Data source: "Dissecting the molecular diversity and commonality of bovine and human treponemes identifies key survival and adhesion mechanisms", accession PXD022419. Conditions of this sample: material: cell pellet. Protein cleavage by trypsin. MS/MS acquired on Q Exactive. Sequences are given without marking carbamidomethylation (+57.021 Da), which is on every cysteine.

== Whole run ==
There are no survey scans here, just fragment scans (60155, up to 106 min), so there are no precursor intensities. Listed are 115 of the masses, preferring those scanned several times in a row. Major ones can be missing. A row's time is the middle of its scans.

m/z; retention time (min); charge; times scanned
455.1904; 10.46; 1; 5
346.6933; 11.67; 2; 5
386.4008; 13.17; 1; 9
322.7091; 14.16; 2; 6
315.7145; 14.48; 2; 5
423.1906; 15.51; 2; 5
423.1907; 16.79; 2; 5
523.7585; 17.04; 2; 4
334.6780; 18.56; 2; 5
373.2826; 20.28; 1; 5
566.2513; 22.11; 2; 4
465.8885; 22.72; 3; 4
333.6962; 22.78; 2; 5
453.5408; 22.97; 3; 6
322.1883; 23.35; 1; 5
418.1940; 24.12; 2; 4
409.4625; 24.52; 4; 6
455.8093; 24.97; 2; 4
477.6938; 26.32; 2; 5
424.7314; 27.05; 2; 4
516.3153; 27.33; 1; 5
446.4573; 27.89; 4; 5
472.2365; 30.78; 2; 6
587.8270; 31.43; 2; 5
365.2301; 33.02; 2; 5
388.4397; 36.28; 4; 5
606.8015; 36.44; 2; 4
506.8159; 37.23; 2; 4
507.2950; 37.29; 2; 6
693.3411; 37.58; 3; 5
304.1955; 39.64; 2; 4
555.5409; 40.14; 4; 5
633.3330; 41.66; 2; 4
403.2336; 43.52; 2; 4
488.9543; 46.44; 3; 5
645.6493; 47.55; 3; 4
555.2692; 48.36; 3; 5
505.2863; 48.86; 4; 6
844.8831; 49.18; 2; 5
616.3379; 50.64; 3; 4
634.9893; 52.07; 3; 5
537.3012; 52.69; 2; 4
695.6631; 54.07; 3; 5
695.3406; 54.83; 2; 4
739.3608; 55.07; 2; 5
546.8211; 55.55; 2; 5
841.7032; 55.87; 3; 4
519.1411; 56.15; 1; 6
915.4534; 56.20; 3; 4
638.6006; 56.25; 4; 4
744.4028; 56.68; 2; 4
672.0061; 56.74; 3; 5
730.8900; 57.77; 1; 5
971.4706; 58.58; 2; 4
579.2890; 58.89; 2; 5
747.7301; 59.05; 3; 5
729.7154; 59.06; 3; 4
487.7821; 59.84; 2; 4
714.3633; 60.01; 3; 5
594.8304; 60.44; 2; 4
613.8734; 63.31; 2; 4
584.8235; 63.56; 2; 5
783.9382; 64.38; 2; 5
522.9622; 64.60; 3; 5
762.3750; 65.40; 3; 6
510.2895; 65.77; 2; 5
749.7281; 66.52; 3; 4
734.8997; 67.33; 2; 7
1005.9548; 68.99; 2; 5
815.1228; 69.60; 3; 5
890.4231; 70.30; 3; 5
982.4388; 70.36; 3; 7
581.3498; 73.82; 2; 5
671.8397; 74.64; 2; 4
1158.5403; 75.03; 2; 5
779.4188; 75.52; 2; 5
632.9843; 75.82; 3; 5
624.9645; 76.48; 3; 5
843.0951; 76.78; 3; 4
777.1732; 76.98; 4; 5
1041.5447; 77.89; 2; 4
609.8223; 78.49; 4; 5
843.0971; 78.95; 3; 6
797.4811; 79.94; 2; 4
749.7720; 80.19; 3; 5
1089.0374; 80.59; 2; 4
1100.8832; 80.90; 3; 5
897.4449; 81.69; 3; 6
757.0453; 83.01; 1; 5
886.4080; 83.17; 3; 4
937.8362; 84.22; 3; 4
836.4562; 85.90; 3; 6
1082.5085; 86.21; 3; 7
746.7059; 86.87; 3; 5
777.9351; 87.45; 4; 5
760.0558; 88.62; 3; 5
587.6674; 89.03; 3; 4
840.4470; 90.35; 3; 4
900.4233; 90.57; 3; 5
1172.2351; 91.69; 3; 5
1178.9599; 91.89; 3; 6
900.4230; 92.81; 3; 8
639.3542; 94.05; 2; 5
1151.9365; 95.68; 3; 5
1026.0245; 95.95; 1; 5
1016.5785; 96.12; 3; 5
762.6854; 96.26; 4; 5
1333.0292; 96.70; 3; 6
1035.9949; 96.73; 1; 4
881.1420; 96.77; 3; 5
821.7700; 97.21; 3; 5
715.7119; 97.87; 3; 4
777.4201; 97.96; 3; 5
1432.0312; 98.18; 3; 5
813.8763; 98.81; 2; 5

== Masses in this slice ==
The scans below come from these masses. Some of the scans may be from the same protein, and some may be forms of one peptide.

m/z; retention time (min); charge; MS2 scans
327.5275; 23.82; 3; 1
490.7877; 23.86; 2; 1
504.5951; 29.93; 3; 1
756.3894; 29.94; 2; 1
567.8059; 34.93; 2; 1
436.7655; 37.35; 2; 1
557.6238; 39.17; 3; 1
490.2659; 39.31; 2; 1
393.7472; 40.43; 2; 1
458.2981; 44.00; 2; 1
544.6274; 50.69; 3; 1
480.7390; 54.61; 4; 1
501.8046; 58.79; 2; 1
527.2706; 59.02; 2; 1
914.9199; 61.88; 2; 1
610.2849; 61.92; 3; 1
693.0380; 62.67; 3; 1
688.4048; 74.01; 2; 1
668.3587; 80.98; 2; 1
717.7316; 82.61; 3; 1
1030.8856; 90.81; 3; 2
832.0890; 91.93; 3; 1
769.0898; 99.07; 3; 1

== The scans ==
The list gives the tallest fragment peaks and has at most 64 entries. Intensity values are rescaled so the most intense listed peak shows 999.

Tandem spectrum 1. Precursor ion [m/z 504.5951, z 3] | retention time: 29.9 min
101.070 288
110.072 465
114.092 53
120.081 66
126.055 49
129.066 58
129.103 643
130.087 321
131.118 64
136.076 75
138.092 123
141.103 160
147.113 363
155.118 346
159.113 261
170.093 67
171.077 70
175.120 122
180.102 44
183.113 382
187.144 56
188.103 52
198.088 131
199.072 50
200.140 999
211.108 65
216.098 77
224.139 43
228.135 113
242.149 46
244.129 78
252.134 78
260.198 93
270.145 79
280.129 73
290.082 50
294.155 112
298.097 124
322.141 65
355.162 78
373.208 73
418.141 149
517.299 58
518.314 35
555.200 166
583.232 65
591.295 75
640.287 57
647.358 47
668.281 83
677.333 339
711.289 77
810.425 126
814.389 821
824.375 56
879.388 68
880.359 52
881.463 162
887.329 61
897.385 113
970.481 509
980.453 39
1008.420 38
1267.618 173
Sequence: NLQSVGVHCEQIK [99%]
From: Ribokinase (rbsK, A0A0B7GQJ8, Treponema phagedenis)
Fragment annotation:
- a2, 200.140
- y6, 814.389
- y1-H2O, 129.103
- y8, 970.481
- imm(H), 110.072
- y1, 147.113
- y5, 677.333
- y1-NH3, 130.087
- imm(Q), 101.070
- y11-NH3, 1267.618
- internal-HCEQ, 555.200
- internal-CEQ, 418.141
- internal-QS-H2O, 198.088
- internal-HC, 298.097
- b2, 228.135
- internal-GVH, 294.155
- y2, 260.198
- internal-SVG, 244.129
- internal-QS, 216.098
- b2-NH3, 211.108
- y4, 517.299
- internal-QS-CO, 188.103
- internal-CE, 290.082
- internal-LQ, 242.149
Probable second peptide in the scan: KAYEVMIR, charge 2, m/z 505.28; its peaks: y1 175.120, y4 518.314, y5 647.358, y6 810.425, y7 881.463

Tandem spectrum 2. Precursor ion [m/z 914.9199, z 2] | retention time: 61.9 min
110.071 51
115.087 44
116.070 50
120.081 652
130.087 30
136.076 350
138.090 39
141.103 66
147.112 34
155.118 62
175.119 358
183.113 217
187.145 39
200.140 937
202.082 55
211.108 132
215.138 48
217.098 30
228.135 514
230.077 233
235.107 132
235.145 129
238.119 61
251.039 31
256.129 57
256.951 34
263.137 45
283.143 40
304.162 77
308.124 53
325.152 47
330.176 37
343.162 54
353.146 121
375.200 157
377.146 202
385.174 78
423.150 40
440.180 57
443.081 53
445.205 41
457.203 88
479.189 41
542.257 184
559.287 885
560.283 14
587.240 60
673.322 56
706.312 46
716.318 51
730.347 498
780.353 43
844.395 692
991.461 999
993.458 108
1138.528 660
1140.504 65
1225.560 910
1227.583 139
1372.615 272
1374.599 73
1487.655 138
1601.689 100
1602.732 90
Sequence: NLNDFSFFNGNPSAER [99%]
From: 6-carboxy-5,6,7,8-tetrahydropterin synthase (queD, A0A0B7GTC4, Treponema phagedenis)
Fragment annotation:
- y9, 991.461
- a2, 200.140
- y11, 1225.560
- y5, 559.287
- y8, 844.395
- y10, 1138.528
- imm(F), 120.081
- b2, 228.135
- y7, 730.347
- y1, 175.119
- y12, 1372.615
- internal-ND, 230.077
- internal-NDF, 377.146
- y5-NH3, 542.257
- y3, 375.200
- y13, 1487.655
- internal-FS, 235.107
- b2-NH3, 211.108
- y14, 1601.689
- b4, 457.203
- internal-PSAE, 385.174
- y2, 304.162
- internal-PSA-H2O, 238.119
- b5-NH3, 587.240
- b4-NH3, 440.180
- internal-PSA, 256.129
- y6, 673.322
- internal-ND-CO, 202.082
- internal-LND, 343.162
- b3-NH3, 325.152
- y4-NH3, 445.205
- internal-FS-H2O, 217.098

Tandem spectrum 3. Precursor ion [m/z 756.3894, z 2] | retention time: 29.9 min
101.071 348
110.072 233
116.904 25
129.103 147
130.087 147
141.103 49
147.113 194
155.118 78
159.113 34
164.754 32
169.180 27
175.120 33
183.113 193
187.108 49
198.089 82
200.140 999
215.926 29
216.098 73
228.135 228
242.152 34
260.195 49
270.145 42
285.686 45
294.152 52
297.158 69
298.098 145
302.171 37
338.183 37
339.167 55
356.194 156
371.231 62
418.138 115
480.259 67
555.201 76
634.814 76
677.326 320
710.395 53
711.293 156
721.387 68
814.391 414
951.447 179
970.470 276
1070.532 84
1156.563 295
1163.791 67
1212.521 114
Same neutral mass as scan 1, in a different charge state and at about the same time. Shared peaks include that scan's b2, y1, y2, y5, y6 and y8.
Sequence: NLQSVGVHCEQIK [99%]
From: Ribokinase (rbsK, A0A0B7GQJ8, Treponema phagedenis)
Fragment annotation:
- a2, 200.140
- y6, 814.391
- imm(Q), 101.071
- y5, 677.326
- y10, 1156.563
- y8, 970.470
- imm(H), 110.072
- b2, 228.135
- y1, 147.113
- b3, 356.194
- y1-H2O, 129.103
- y1-NH3, 130.087
- internal-HC, 298.098
- internal-CEQ, 418.138
- internal-QS-H2O, 198.089
- internal-HCEQ, 555.201
- internal-QS, 216.098
- y3-NH3, 371.231
- b3-NH3, 339.167
- internal-SV, 187.108
- y2, 260.195
- b3-H2O, 338.183
- internal-SV-CO, 159.113
- internal-LQ, 242.152

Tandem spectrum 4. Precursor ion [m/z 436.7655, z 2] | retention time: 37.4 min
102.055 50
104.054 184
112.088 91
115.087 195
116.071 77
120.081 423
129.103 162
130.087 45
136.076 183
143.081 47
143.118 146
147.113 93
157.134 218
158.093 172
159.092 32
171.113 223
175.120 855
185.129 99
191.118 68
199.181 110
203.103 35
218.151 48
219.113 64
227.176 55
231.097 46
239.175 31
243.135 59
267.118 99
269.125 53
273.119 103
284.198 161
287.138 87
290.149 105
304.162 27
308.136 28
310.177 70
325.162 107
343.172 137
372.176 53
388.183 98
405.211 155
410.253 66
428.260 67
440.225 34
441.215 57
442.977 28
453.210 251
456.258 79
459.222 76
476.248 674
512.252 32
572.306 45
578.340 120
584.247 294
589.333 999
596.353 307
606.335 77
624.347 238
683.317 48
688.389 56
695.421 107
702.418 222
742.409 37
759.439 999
Sequence: IGILATER [99%]
From: Glutamate racemase (murI, A0A0B7GWP5, Treponema phagedenis)
Fragment annotation:
- y5, 589.333
- y7, 759.439
- y1, 175.120
- y4, 476.248
- b2, 171.113
- y6, 702.418
- internal-LA-CO, 157.134
- y1-NH3, 158.093
- b3, 284.198
- y3, 405.211
- a2, 143.118
- internal-IL-CO, 199.181
- internal-LA, 185.129
- y3-NH3, 388.183
- imm(R-NH3), 112.088
- y2-NH3, 287.138
- y4-NH3, 459.222
- internal-IL, 227.176
- imm(E), 102.055
- internal-TE, 231.097
- y5-NH3, 572.306
- y7-NH3, 742.409
- internal-TE-CO, 203.103
- y2, 304.162

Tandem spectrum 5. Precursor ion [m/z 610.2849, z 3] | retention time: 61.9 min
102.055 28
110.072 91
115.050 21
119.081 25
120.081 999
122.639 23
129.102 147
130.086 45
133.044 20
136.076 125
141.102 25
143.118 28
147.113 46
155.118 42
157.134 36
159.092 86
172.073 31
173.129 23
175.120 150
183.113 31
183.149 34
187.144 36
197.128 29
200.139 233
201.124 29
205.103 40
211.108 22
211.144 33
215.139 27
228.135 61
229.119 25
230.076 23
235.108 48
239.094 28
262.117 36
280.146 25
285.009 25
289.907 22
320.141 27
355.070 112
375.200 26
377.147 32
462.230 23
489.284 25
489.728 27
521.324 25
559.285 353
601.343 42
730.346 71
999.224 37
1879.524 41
Same neutral mass as scan 2, at another charge and at about the same time. Recurring here: scan 2's b2, y1, y3, y5 and y7.
Sequence: NLNDFSFFNGNPSAER [90%]
From: 6-carboxy-5,6,7,8-tetrahydropterin synthase (queD, A0A0B7GTC4, Treponema phagedenis)
Fragment annotation:
- imm(F), 120.081
- y5, 559.285
- a2, 200.139
- y1, 175.120
- y7, 730.346
- b2, 228.135
- internal-FS, 235.108
- internal-FN, 262.117
- internal-NDF, 377.147
- internal-NG, 172.073
- imm(E), 102.055
- y3, 375.200
- y5^2+, 280.146
- y4, 462.230
- internal-ND, 230.076
- b2-NH3, 211.108

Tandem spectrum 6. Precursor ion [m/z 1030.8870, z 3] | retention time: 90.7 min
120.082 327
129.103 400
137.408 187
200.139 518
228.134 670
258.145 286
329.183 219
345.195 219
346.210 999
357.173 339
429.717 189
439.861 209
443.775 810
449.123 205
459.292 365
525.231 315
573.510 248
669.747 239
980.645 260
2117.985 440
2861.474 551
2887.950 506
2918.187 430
Sequence: no peptide assigned

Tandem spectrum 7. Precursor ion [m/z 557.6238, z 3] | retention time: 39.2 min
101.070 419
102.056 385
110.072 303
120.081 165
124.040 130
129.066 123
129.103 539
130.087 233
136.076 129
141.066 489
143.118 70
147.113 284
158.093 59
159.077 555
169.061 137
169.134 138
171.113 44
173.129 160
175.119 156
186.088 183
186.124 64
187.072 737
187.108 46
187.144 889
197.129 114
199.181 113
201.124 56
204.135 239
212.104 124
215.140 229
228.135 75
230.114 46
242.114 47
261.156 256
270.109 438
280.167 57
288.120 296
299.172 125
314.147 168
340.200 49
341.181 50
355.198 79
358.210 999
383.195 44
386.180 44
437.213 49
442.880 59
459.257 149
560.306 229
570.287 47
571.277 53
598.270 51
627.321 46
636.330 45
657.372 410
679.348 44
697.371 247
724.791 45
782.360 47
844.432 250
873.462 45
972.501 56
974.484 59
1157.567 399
Sequence: GETLLGQQFHTTPGGK [99%]
From: Ribokinase (rbsK, A0A0B7GQJ8, Treponema phagedenis)
Fragment annotation:
- y4, 358.210
- internal-TL-CO, 187.144
- b2, 187.072
- a2, 159.077
- y1-H2O, 129.103
- b3-H2O, 270.109
- imm(Q), 101.070
- y11, 1157.567
- imm(E), 102.056
- imm(H), 110.072
- b3, 288.120
- y1, 147.113
- y3, 261.156
- y8, 844.432
- y7, 697.371
- y2, 204.135
- y1-NH3, 130.087
- y6, 560.306
- internal-TL, 215.140
- internal-GQ, 186.088
- internal-GQQ, 314.147
- imm(F), 120.081
- y5, 459.257
- b2-H2O, 169.061
- internal-LGQ, 299.172
- internal-PGG, 212.104
- internal-TL-H2O, 197.129
- internal-LG-CO, 143.118
- y2-H2O, 186.124
- internal-GQ-CO, 158.093
- b9, 974.484
- y9, 972.501
- y4-NH3, 341.181
- internal-HTTP, 437.213
- y4-H2O, 340.200
- y11-H2O^2+, 570.287
- y12-NH3^2+, 627.321
- y2-NH3, 187.108
- internal-LG, 171.113
- y7-H2O, 679.348
- b4-H2O, 383.195

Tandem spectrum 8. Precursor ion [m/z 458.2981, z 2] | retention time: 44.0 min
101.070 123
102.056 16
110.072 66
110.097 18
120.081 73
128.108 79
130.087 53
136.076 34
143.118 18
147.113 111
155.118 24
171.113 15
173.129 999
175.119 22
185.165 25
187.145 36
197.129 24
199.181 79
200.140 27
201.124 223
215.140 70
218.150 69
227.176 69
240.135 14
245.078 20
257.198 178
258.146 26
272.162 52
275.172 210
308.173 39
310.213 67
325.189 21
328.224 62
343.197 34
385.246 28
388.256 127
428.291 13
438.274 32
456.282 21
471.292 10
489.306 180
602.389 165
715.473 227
Sequence: TVILTLGAK [99%]
From: Ribokinase (rbsK, A0A0B7GQJ8, Treponema phagedenis)
Fragment annotation:
- a2, 173.129
- y7, 715.473
- b2, 201.124
- y3, 275.172
- y5, 489.306
- y6, 602.389
- y4, 388.256
- y1, 147.113
- internal-IL-CO, 199.181
- internal-LT, 215.140
- y2, 218.150
- internal-IL, 227.176
- internal-ILT-H2O, 310.213
- internal-ILT, 328.224
- y1-NH3, 130.087
- internal-TLG, 272.162
- internal-LT-CO, 187.145
- internal-TLGA, 343.197
- internal-LTLG, 385.246
- y2-H2O, 200.140
- y3-NH3, 258.146
- internal-LT-H2O, 197.129
- internal-LG-CO, 143.118
- internal-LG, 171.113
- y5-H2O, 471.292

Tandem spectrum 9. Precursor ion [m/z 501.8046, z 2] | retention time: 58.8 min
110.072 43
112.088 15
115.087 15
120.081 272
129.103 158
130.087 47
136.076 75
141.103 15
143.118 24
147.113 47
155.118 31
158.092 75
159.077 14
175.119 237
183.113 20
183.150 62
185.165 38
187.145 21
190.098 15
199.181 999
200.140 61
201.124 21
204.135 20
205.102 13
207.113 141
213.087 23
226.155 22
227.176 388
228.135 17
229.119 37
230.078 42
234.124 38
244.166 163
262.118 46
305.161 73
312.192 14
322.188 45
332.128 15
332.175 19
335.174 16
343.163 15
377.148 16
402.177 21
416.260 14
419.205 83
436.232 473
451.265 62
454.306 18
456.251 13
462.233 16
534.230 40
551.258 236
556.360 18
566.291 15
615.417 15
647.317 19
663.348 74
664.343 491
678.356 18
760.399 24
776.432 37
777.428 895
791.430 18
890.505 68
Sequence: LILPDLYR [98%]
From: Serine protease (FUT82_03825, A0A0B7GV00, Treponema phagedenis)
Fragment annotation:
- a2, 199.181
- b2, 227.176
- y1, 175.119
- imm(Y), 136.076
- y1-NH3, 158.092
- y5, 663.348
- y3, 451.265
- y6, 776.432
- y5^2+, 332.175
- imm(R-NH3), 112.088
- y4, 566.291
Probable second peptide in the scan: LIILDNFR, charge 2, m/z 502.30; its peaks: y2 322.188, y3 436.232, y4 551.258, y5 664.343, y6 777.428

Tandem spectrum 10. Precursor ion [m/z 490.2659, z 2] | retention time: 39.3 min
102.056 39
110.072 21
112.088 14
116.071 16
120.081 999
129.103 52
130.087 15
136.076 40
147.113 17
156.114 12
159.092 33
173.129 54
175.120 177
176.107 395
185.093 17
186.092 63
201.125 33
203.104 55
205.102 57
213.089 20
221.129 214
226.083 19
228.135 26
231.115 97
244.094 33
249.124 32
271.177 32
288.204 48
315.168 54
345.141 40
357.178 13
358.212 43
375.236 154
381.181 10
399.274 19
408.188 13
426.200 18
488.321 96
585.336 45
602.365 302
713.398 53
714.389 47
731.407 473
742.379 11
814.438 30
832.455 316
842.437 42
Sequence: FTENLSIR [99%]
From: Polymer-forming cytoskeletal protein (TPHV1_70086, A0A0B7GXH9, Treponema phagedenis)
Fragment annotation:
- imm(F), 120.081
- y6, 731.407
- y7, 832.455
- y5, 602.365
- a2, 221.129
- y1, 175.120
- y3, 375.236
- b2-H2O, 231.115
- y4, 488.321
- internal-NLS, 315.168
- internal-LS-CO, 173.129
- y6-H2O, 713.398
- y2, 288.204
- y5-NH3, 585.336
- y3-NH3, 358.212
- internal-TEN, 345.141
- imm(E), 102.056
- internal-LS, 201.125
- internal-EN, 244.094
- b2, 249.124
- y2-NH3, 271.177
- y7-H2O, 814.438
- internal-NL, 228.135
- internal-EN-H2O, 226.083
- imm(R-NH3), 112.088
- internal-ENL, 357.178

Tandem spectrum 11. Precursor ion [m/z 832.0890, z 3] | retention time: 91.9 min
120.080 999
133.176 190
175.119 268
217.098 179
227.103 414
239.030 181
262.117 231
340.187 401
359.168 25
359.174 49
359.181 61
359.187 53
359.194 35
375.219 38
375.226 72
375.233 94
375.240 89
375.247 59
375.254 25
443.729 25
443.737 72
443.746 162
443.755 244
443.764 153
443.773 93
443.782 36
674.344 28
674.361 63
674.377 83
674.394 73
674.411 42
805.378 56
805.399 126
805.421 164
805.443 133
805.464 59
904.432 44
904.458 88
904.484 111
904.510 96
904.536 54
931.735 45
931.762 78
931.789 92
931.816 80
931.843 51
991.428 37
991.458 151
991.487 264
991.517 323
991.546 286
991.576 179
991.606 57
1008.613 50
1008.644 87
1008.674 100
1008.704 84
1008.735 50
Sequence: FNPEIIIVACNTMSVMALDSLR [90%]
From: Glutamate racemase (murI, A0A0B7GWP5, Treponema phagedenis)
Fragment annotation:
- imm(F), 120.080
- internal-PEI, 340.187
- y9, 991.517
- y1, 175.119
- b2, 262.117
- y7, 805.421
- y8-H2O^2+, 443.746
- y8, 904.484
- y3, 375.233
- y6, 674.377
- b3, 359.174

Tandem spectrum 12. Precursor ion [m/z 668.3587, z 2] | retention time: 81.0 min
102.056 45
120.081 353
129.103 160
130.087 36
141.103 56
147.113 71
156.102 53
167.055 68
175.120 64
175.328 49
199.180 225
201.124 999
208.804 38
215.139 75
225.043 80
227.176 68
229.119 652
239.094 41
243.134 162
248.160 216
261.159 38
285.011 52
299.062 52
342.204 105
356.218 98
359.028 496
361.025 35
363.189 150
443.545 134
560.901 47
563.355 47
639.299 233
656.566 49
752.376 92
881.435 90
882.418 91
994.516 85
Sequence: DILLEIFEDTK [99%]
From: Serine protease (FUT82_03825, A0A0B7GV00, Treponema phagedenis)
Fragment annotation:
- a2, 201.124
- b2, 229.119
- imm(F), 120.081
- y5, 639.299
- internal-IL-CO, 199.180
- y2, 248.160
- internal-LE, 243.134
- y1-H2O, 129.103
- y3, 363.189
- b3, 342.204
- internal-LLE, 356.218
- y6, 752.376
- y7, 881.435
- y8, 994.516
- internal-LE-CO, 215.139
- y1, 147.113
- internal-IL, 227.176
- imm(E), 102.056
- internal-IF, 261.159
- y1-NH3, 130.087

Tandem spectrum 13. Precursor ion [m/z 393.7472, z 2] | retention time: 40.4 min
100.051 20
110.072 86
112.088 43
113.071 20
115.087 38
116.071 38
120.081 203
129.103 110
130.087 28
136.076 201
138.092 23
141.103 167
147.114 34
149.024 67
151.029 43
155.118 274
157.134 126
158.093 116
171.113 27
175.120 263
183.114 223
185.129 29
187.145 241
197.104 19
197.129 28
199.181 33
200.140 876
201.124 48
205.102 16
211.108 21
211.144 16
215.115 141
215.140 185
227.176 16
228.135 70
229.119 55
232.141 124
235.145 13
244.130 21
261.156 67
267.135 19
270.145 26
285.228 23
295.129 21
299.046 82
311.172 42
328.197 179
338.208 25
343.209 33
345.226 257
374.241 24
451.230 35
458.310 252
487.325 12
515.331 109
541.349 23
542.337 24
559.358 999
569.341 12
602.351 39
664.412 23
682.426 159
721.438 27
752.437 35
Sequence: NITILGR [99%]
From: Polymer-forming cytoskeletal protein (TPHV1_70086, A0A0B7GXH9, Treponema phagedenis)
Fragment annotation:
- y5, 559.358
- a2, 200.140
- y1, 175.120
- y3, 345.226
- y4, 458.310
- internal-IT-CO, 187.145
- internal-IT, 215.140
- y3-NH3, 328.197
- y2-NH3, 215.115
- y2, 232.141
- y1-NH3, 158.093
- b2, 228.135
- imm(R-NH3), 112.088
- b3-H2O, 311.172
- internal-IL-CO, 199.181
- internal-IT-H2O, 197.129
- internal-LG, 171.113
- y5-NH3, 542.337
- y5-H2O, 541.349
- b2-NH3, 211.108
- internal-IL, 227.176

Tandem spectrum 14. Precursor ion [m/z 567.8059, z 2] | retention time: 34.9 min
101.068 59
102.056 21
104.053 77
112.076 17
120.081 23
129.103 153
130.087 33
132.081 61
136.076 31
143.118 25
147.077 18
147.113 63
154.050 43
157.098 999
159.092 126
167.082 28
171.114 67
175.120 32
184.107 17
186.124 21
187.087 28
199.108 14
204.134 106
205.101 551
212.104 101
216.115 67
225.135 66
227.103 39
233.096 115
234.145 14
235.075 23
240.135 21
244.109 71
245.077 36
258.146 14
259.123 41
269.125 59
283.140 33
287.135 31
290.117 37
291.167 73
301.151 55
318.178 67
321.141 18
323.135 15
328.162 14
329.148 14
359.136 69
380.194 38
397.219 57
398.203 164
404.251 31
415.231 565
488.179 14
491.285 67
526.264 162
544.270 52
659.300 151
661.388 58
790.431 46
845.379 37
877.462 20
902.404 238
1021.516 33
Sequence: LGSSEGLSIGSK [90%]
From: Serine protease (FUT82_03825, A0A0B7GV00, Treponema phagedenis)
Fragment annotation:
- y1-H2O, 129.103
- y3, 291.167
- y5, 491.285
- b2, 171.114
- y1, 147.113
- y7, 661.388
- y8, 790.431
- y1-NH3, 130.087
- y11, 1021.516
- y4, 404.251
- a2, 143.118
- b3-H2O, 240.135
- imm(E), 102.056
- y9, 877.462
- b3, 258.146
- y2, 234.145
Probable second peptide in the scan: TMGWDEPNGK, charge 2, m/z 567.75; its peaks: y2 204.134, b2 233.096, b3 290.117, y3 318.178, y4 415.231, y5 544.270, y6 659.300, y7 845.379, y8 902.404

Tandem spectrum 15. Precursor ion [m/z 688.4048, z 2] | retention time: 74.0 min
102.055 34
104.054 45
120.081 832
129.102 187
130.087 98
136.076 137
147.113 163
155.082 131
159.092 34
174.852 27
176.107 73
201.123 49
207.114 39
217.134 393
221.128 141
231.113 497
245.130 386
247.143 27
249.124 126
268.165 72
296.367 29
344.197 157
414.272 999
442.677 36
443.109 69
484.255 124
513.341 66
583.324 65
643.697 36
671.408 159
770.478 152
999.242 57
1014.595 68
Sequence: FTLPFVGTVPGIK [99%]
From: Glutamate racemase (murI, A0A0B7GWP5, Treponema phagedenis)
Fragment annotation:
- y4, 414.272
- imm(F), 120.081
- b2-H2O, 231.113
- internal-PF-CO, 217.134
- internal-PF, 245.130
- y1-H2O, 129.102
- y1, 147.113
- y7, 671.408
- b3-H2O, 344.197
- y8, 770.478
- a2, 221.128
- internal-PG, 155.082
- b2, 249.124
- y1-NH3, 130.087
- internal-PGI, 268.165
- y10, 1014.595
- y5, 513.341
- internal-TV, 201.123
- internal-FV, 247.143

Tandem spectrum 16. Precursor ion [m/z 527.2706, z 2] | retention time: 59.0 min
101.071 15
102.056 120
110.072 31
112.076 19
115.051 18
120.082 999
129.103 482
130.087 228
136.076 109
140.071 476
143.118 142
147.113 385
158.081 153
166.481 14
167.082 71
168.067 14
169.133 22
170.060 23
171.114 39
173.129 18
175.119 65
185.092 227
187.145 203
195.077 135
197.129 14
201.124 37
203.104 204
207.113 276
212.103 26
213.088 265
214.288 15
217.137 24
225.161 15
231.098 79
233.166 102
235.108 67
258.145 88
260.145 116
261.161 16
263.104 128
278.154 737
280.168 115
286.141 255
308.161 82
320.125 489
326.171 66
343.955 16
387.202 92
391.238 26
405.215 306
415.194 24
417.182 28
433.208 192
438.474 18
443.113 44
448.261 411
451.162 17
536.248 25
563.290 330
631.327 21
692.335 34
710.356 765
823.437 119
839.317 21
Sequence: ETIFDGIMK [99%]
From: Polymer-forming cytoskeletal protein (TPHV1_70086, A0A0B7GXH9, Treponema phagedenis)
Fragment annotation:
- imm(F), 120.082
- y6, 710.356
- y2, 278.154
- internal-FDG, 320.125
- y1-H2O, 129.103
- y4, 448.261
- y1, 147.113
- y5, 563.290
- b2-H2O, 213.088
- internal-DGI, 286.141
- y1-NH3, 130.087
- a2, 203.104
- internal-IFDG, 433.208
- internal-GI-CO, 143.118
- internal-FD, 263.104
- a1, 102.056
- y7, 823.437
- y2-H2O, 260.145
- internal-IF-CO, 233.166
- b2, 231.098
- internal-FD-CO, 235.108
- b3-H2O, 326.171
- internal-GI, 171.114
- internal-DGIM, 417.182
- y3, 391.238
- internal-IF, 261.161

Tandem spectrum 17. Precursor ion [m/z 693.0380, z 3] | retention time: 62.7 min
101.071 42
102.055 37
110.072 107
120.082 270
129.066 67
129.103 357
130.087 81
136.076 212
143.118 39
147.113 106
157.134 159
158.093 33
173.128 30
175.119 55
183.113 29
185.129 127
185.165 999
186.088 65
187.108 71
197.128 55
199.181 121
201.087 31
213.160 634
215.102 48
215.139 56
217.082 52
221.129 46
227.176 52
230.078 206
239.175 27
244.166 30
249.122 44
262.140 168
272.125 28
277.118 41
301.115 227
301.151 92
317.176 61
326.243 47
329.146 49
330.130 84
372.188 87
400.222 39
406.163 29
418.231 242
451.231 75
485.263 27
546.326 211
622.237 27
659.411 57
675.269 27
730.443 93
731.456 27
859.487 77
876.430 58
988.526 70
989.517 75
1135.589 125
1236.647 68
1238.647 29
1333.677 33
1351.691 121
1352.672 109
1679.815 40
Sequence: unidentified

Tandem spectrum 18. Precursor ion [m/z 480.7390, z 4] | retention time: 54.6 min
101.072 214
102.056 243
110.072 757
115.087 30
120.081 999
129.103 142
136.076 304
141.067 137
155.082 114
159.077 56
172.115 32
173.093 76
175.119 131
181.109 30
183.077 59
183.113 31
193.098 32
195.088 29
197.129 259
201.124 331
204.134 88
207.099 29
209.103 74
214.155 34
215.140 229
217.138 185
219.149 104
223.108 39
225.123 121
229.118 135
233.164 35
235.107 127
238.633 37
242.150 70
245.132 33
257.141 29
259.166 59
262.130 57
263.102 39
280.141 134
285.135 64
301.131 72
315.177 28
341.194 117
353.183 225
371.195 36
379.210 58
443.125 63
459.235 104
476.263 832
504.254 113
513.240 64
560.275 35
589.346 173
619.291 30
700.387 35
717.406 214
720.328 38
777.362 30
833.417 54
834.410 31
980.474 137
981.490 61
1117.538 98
Sequence: VEADFVAAHFLTDYHGK [99%]
From: 6-carboxy-5,6,7,8-tetrahydropterin synthase (queD, A0A0B7GTC4, Treponema phagedenis)
Fragment annotation:
- imm(F), 120.081
- imm(H), 110.072
- a2, 201.124
- imm(Y), 136.076
- imm(E), 102.056
- y1-H2O, 129.103
- y8, 980.474
- b2, 229.118
- internal-AAH, 280.141
- y3, 341.194
- y4, 504.254
- y9, 1117.538
- y2, 204.134
- internal-VAA, 242.150
- y7, 833.417
- y6, 720.328
- y5, 619.291
- y5^3+, 207.099
Probable second peptide in the scan: ELQIPGFR, charge 2, m/z 480.27; its peaks: y1 175.119, b3 371.195, y3 379.210, y4 476.263, y5 589.346, y6 717.406

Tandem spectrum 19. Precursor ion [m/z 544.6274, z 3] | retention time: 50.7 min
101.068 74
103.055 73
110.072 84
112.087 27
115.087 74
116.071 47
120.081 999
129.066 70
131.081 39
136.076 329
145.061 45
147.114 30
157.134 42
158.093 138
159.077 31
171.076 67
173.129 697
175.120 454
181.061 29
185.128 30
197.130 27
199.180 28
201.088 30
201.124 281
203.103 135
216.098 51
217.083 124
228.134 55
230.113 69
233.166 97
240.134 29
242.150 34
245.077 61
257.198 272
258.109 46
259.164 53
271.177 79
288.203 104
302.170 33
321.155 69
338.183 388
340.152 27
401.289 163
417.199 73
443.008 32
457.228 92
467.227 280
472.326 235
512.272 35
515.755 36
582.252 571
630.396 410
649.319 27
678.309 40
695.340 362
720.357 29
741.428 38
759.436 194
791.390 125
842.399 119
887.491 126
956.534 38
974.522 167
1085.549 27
Sequence: TVTDLQSGAESAALLR [99%]
From: Ribokinase (rbsK, A0A0B7GQJ8, Treponema phagedenis)
Fragment annotation:
- a2, 173.129
- y1, 175.120
- y6, 630.396
- b2, 201.124
- y4, 472.326
- y7, 759.436
- y10, 974.522
- y3, 401.289
- y1-NH3, 158.093
- y9, 887.491
- y2, 288.203
- y2-NH3, 271.177
- b4, 417.199
- internal-SAA, 230.113
- internal-SGA, 216.098
- internal-GAE, 258.109
- y7-H2O, 741.428
- b5-H2O, 512.272
- b3, 302.170
- y11-NH3, 1085.549
- imm(R-NH3), 112.087
Probable second peptide in the scan: YKEIDAAFIDEYR, charge 3, m/z 544.94; its peaks: y2 338.183, y3 467.227, y4 582.252, b5 649.319, y5 695.340, b6 720.357, b7 791.390

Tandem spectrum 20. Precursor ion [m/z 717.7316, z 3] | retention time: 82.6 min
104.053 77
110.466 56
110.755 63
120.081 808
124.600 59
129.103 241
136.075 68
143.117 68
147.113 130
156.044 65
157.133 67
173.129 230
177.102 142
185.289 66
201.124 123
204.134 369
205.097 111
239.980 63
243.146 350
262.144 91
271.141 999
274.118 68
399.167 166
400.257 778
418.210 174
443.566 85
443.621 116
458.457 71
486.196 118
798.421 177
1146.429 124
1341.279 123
Sequence: unknown

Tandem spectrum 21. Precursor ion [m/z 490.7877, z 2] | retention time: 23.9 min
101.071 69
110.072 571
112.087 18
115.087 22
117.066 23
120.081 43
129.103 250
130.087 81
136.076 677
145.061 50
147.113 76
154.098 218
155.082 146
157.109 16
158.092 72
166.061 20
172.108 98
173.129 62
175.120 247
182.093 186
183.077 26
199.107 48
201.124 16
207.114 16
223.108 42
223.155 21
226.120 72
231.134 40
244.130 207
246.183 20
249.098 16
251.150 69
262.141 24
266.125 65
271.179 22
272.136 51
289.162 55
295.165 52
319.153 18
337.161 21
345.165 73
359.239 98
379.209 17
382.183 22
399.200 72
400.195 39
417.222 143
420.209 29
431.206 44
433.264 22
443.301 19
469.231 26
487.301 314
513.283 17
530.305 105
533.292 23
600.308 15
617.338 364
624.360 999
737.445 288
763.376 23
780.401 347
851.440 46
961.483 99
Sequence: SGVIHQALR [99%]
From: Glutamate racemase (murI, A0A0B7GWP5, Treponema phagedenis)
Fragment annotation:
- y5, 624.360
- imm(H), 110.072
- y4, 487.301
- y6, 737.445
- y1, 175.120
- b3, 244.130
- y3, 359.239
- b3-H2O, 226.120
- y1-NH3, 158.092
- imm(Q), 101.071
- internal-IH, 251.150
- internal-HQ, 266.125
- b2, 145.061
- a2, 117.066
- y2-NH3, 271.179
- internal-HQA, 337.161
- internal-IH-CO, 223.155
- imm(R-NH3), 112.087
- internal-IHQ, 379.209
- y1-H2O, 157.109
Probable second peptide in the scan: QAYSIQNR, charge 2, m/z 490.25; its peaks: y2 289.162, y3 417.222, y4 530.305, y5 617.338, y6 780.401, y7 851.440

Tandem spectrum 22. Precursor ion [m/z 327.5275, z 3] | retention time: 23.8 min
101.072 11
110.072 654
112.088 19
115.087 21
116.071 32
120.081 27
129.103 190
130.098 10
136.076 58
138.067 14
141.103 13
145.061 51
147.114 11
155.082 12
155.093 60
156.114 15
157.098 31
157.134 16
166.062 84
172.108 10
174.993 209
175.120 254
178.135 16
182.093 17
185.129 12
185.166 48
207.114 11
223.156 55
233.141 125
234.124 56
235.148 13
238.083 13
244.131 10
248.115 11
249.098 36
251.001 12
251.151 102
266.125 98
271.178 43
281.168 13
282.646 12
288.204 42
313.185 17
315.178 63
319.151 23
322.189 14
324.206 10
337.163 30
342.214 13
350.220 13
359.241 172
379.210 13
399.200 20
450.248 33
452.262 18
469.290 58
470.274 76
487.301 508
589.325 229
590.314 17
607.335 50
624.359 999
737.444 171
Same neutral mass as scan 21, at another charge and at about the same time. Recurring here: that scan's b2, b3, y1, y3, y4, y5 and y6.
Sequence: SGVIHQALR [99%]
From: Glutamate racemase (murI, A0A0B7GWP5, Treponema phagedenis)
Fragment annotation:
- y5, 624.359
- imm(H), 110.072
- y4, 487.301
- y1, 175.120
- internal-GV-CO, 129.103
- y3, 359.241
- y6, 737.444
- internal-IH, 251.151
- internal-HQ, 266.125
- y4-NH3, 470.274
- y4-H2O, 469.290
- internal-IH-CO, 223.156
- b2, 145.061
- y5-NH3, 607.335
- y2-NH3, 271.178
- y2, 288.204
- internal-IHQA, 450.248
- internal-GV, 157.098
- internal-HQA, 337.163
- imm(R-NH3), 112.088
- internal-QAL, 313.185
- internal-AL-CO, 157.134
- y3-NH3, 342.214
- internal-VIH, 350.220
- internal-IHQ, 379.210
- internal-AL, 185.129
- imm(Q), 101.072
- b3, 244.131

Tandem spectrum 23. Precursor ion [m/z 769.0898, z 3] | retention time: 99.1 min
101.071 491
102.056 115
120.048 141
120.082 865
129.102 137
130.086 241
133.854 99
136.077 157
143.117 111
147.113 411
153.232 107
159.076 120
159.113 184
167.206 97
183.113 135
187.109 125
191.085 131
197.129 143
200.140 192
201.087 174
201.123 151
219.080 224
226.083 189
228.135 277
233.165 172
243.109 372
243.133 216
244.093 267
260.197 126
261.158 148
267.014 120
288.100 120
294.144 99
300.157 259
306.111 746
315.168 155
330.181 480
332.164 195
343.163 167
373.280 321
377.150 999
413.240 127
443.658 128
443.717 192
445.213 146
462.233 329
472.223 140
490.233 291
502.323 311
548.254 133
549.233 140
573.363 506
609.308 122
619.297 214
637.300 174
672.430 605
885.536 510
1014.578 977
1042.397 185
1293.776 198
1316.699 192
Sequence: ASMSIFLSVQNIENVVAELLK [99%]
From: Precorrin-4 C(11)-methyltransferase (cobM, S5ZYI0, Treponema pedis)
Fragment annotation:
- b4, 377.150
- y9, 1014.578
- imm(F), 120.082
- internal-SMS, 306.111
- y6, 672.430
- y8, 885.536
- y5, 573.363
- imm(Q), 101.071
- y1, 147.113
- internal-QN, 243.109
- y3, 373.280
- y4, 502.323
- b5, 490.233
- internal-VQ, 228.135
- internal-EN, 244.093
- internal-VAE, 300.157
- y1-NH3, 130.086
- internal-SM, 219.080
- internal-IE, 243.133
- b6-H2O, 619.297
- internal-MSI, 332.164
- internal-VQ-CO, 200.140
- internal-EN-H2O, 226.083
- internal-SV-CO, 159.113
- internal-AE, 201.087
- b6, 637.300
- internal-IF-CO, 233.165
- internal-ENV, 343.163
- internal-SVQ, 315.168
- internal-SI, 201.123
- internal-IF, 261.158
- b5-H2O, 472.223
- y1-H2O, 129.102
- internal-SI-H2O, 183.113
- internal-SM-CO, 191.085
- internal-VAEL, 413.240
- y2, 260.197
- internal-SV, 187.109
- a6, 609.308
- internal-SMS-H2O, 288.100
- b2, 159.076
- imm(E), 102.056

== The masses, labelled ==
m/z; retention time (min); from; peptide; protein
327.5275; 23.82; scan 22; SGVIHQALR; murI
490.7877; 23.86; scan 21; SGVIHQALR; murI
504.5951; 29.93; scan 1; NLQSVGVHCEQIK; rbsK
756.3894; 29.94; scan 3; NLQSVGVHCEQIK; rbsK
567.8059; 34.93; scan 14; LGSSEGLSIGSK; Serine protease (A0A0B7GV00)
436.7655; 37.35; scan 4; IGILATER; murI
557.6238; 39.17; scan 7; GETLLGQQFHTTPGGK; rbsK
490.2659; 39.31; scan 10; FTENLSIR; Polymer-forming cytoskeletal protein (A0A0B7GXH9)
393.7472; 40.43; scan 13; NITILGR; Polymer-forming cytoskeletal protein (A0A0B7GXH9)
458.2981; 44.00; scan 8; TVILTLGAK; rbsK
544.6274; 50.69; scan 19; TVTDLQSGAESAALLR; rbsK
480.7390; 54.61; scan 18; VEADFVAAHFLTDYHGK; queD
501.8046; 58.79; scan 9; LILPDLYR; Serine protease (A0A0B7GV00)
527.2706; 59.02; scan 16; ETIFDGIMK; Polymer-forming cytoskeletal protein (A0A0B7GXH9)
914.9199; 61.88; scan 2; NLNDFSFFNGNPSAER; queD
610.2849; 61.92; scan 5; NLNDFSFFNGNPSAER; queD
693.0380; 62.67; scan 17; not assigned; -
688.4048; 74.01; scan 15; FTLPFVGTVPGIK; murI
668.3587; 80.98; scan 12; DILLEIFEDTK; Serine protease (A0A0B7GV00)
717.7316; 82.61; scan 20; not assigned; -
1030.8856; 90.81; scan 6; not assigned; -
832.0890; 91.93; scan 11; FNPEIIIVACNTMSVMALDSLR; murI
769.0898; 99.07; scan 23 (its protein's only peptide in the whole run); ASMSIFLSVQNIENVVAELLK; cobM (rests on one peptide)

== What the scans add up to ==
- Scans 1, 3, 7, 8 and 19: 4 peptides of Ribokinase (rbsK, A0A0B7GQJ8, Treponema phagedenis). These scans cover residues 26-41, 74-86, 196-211 and 217-225 of its 311 residues.
- Scans 2, 5 and 18: 2 peptides of 6-carboxy-5,6,7,8-tetrahydropterin synthase (queD, A0A0B7GTC4, Treponema phagedenis). These scans cover residues 6-22 and 69-84 of its 127 residues.
- Scans 4, 11, 15, 21 and 22: 4 peptides of Glutamate racemase (murI, A0A0B7GWP5, Treponema phagedenis). These scans cover residues 69-90, 93-105, 116-123 and 215-223 of its 267 residues.
- Scans 9, 12 and 14: 3 peptides of Serine protease (FUT82_03825, A0A0B7GV00, Treponema phagedenis). These scans cover residues 137-147, 262-273 and 353-360 of its 568 residues.
- Scans 10, 13 and 16: 3 peptides of Polymer-forming cytoskeletal protein (TPHV1_70086, A0A0B7GXH9, Treponema phagedenis). These scans cover residues 41-64 of its 167 residues.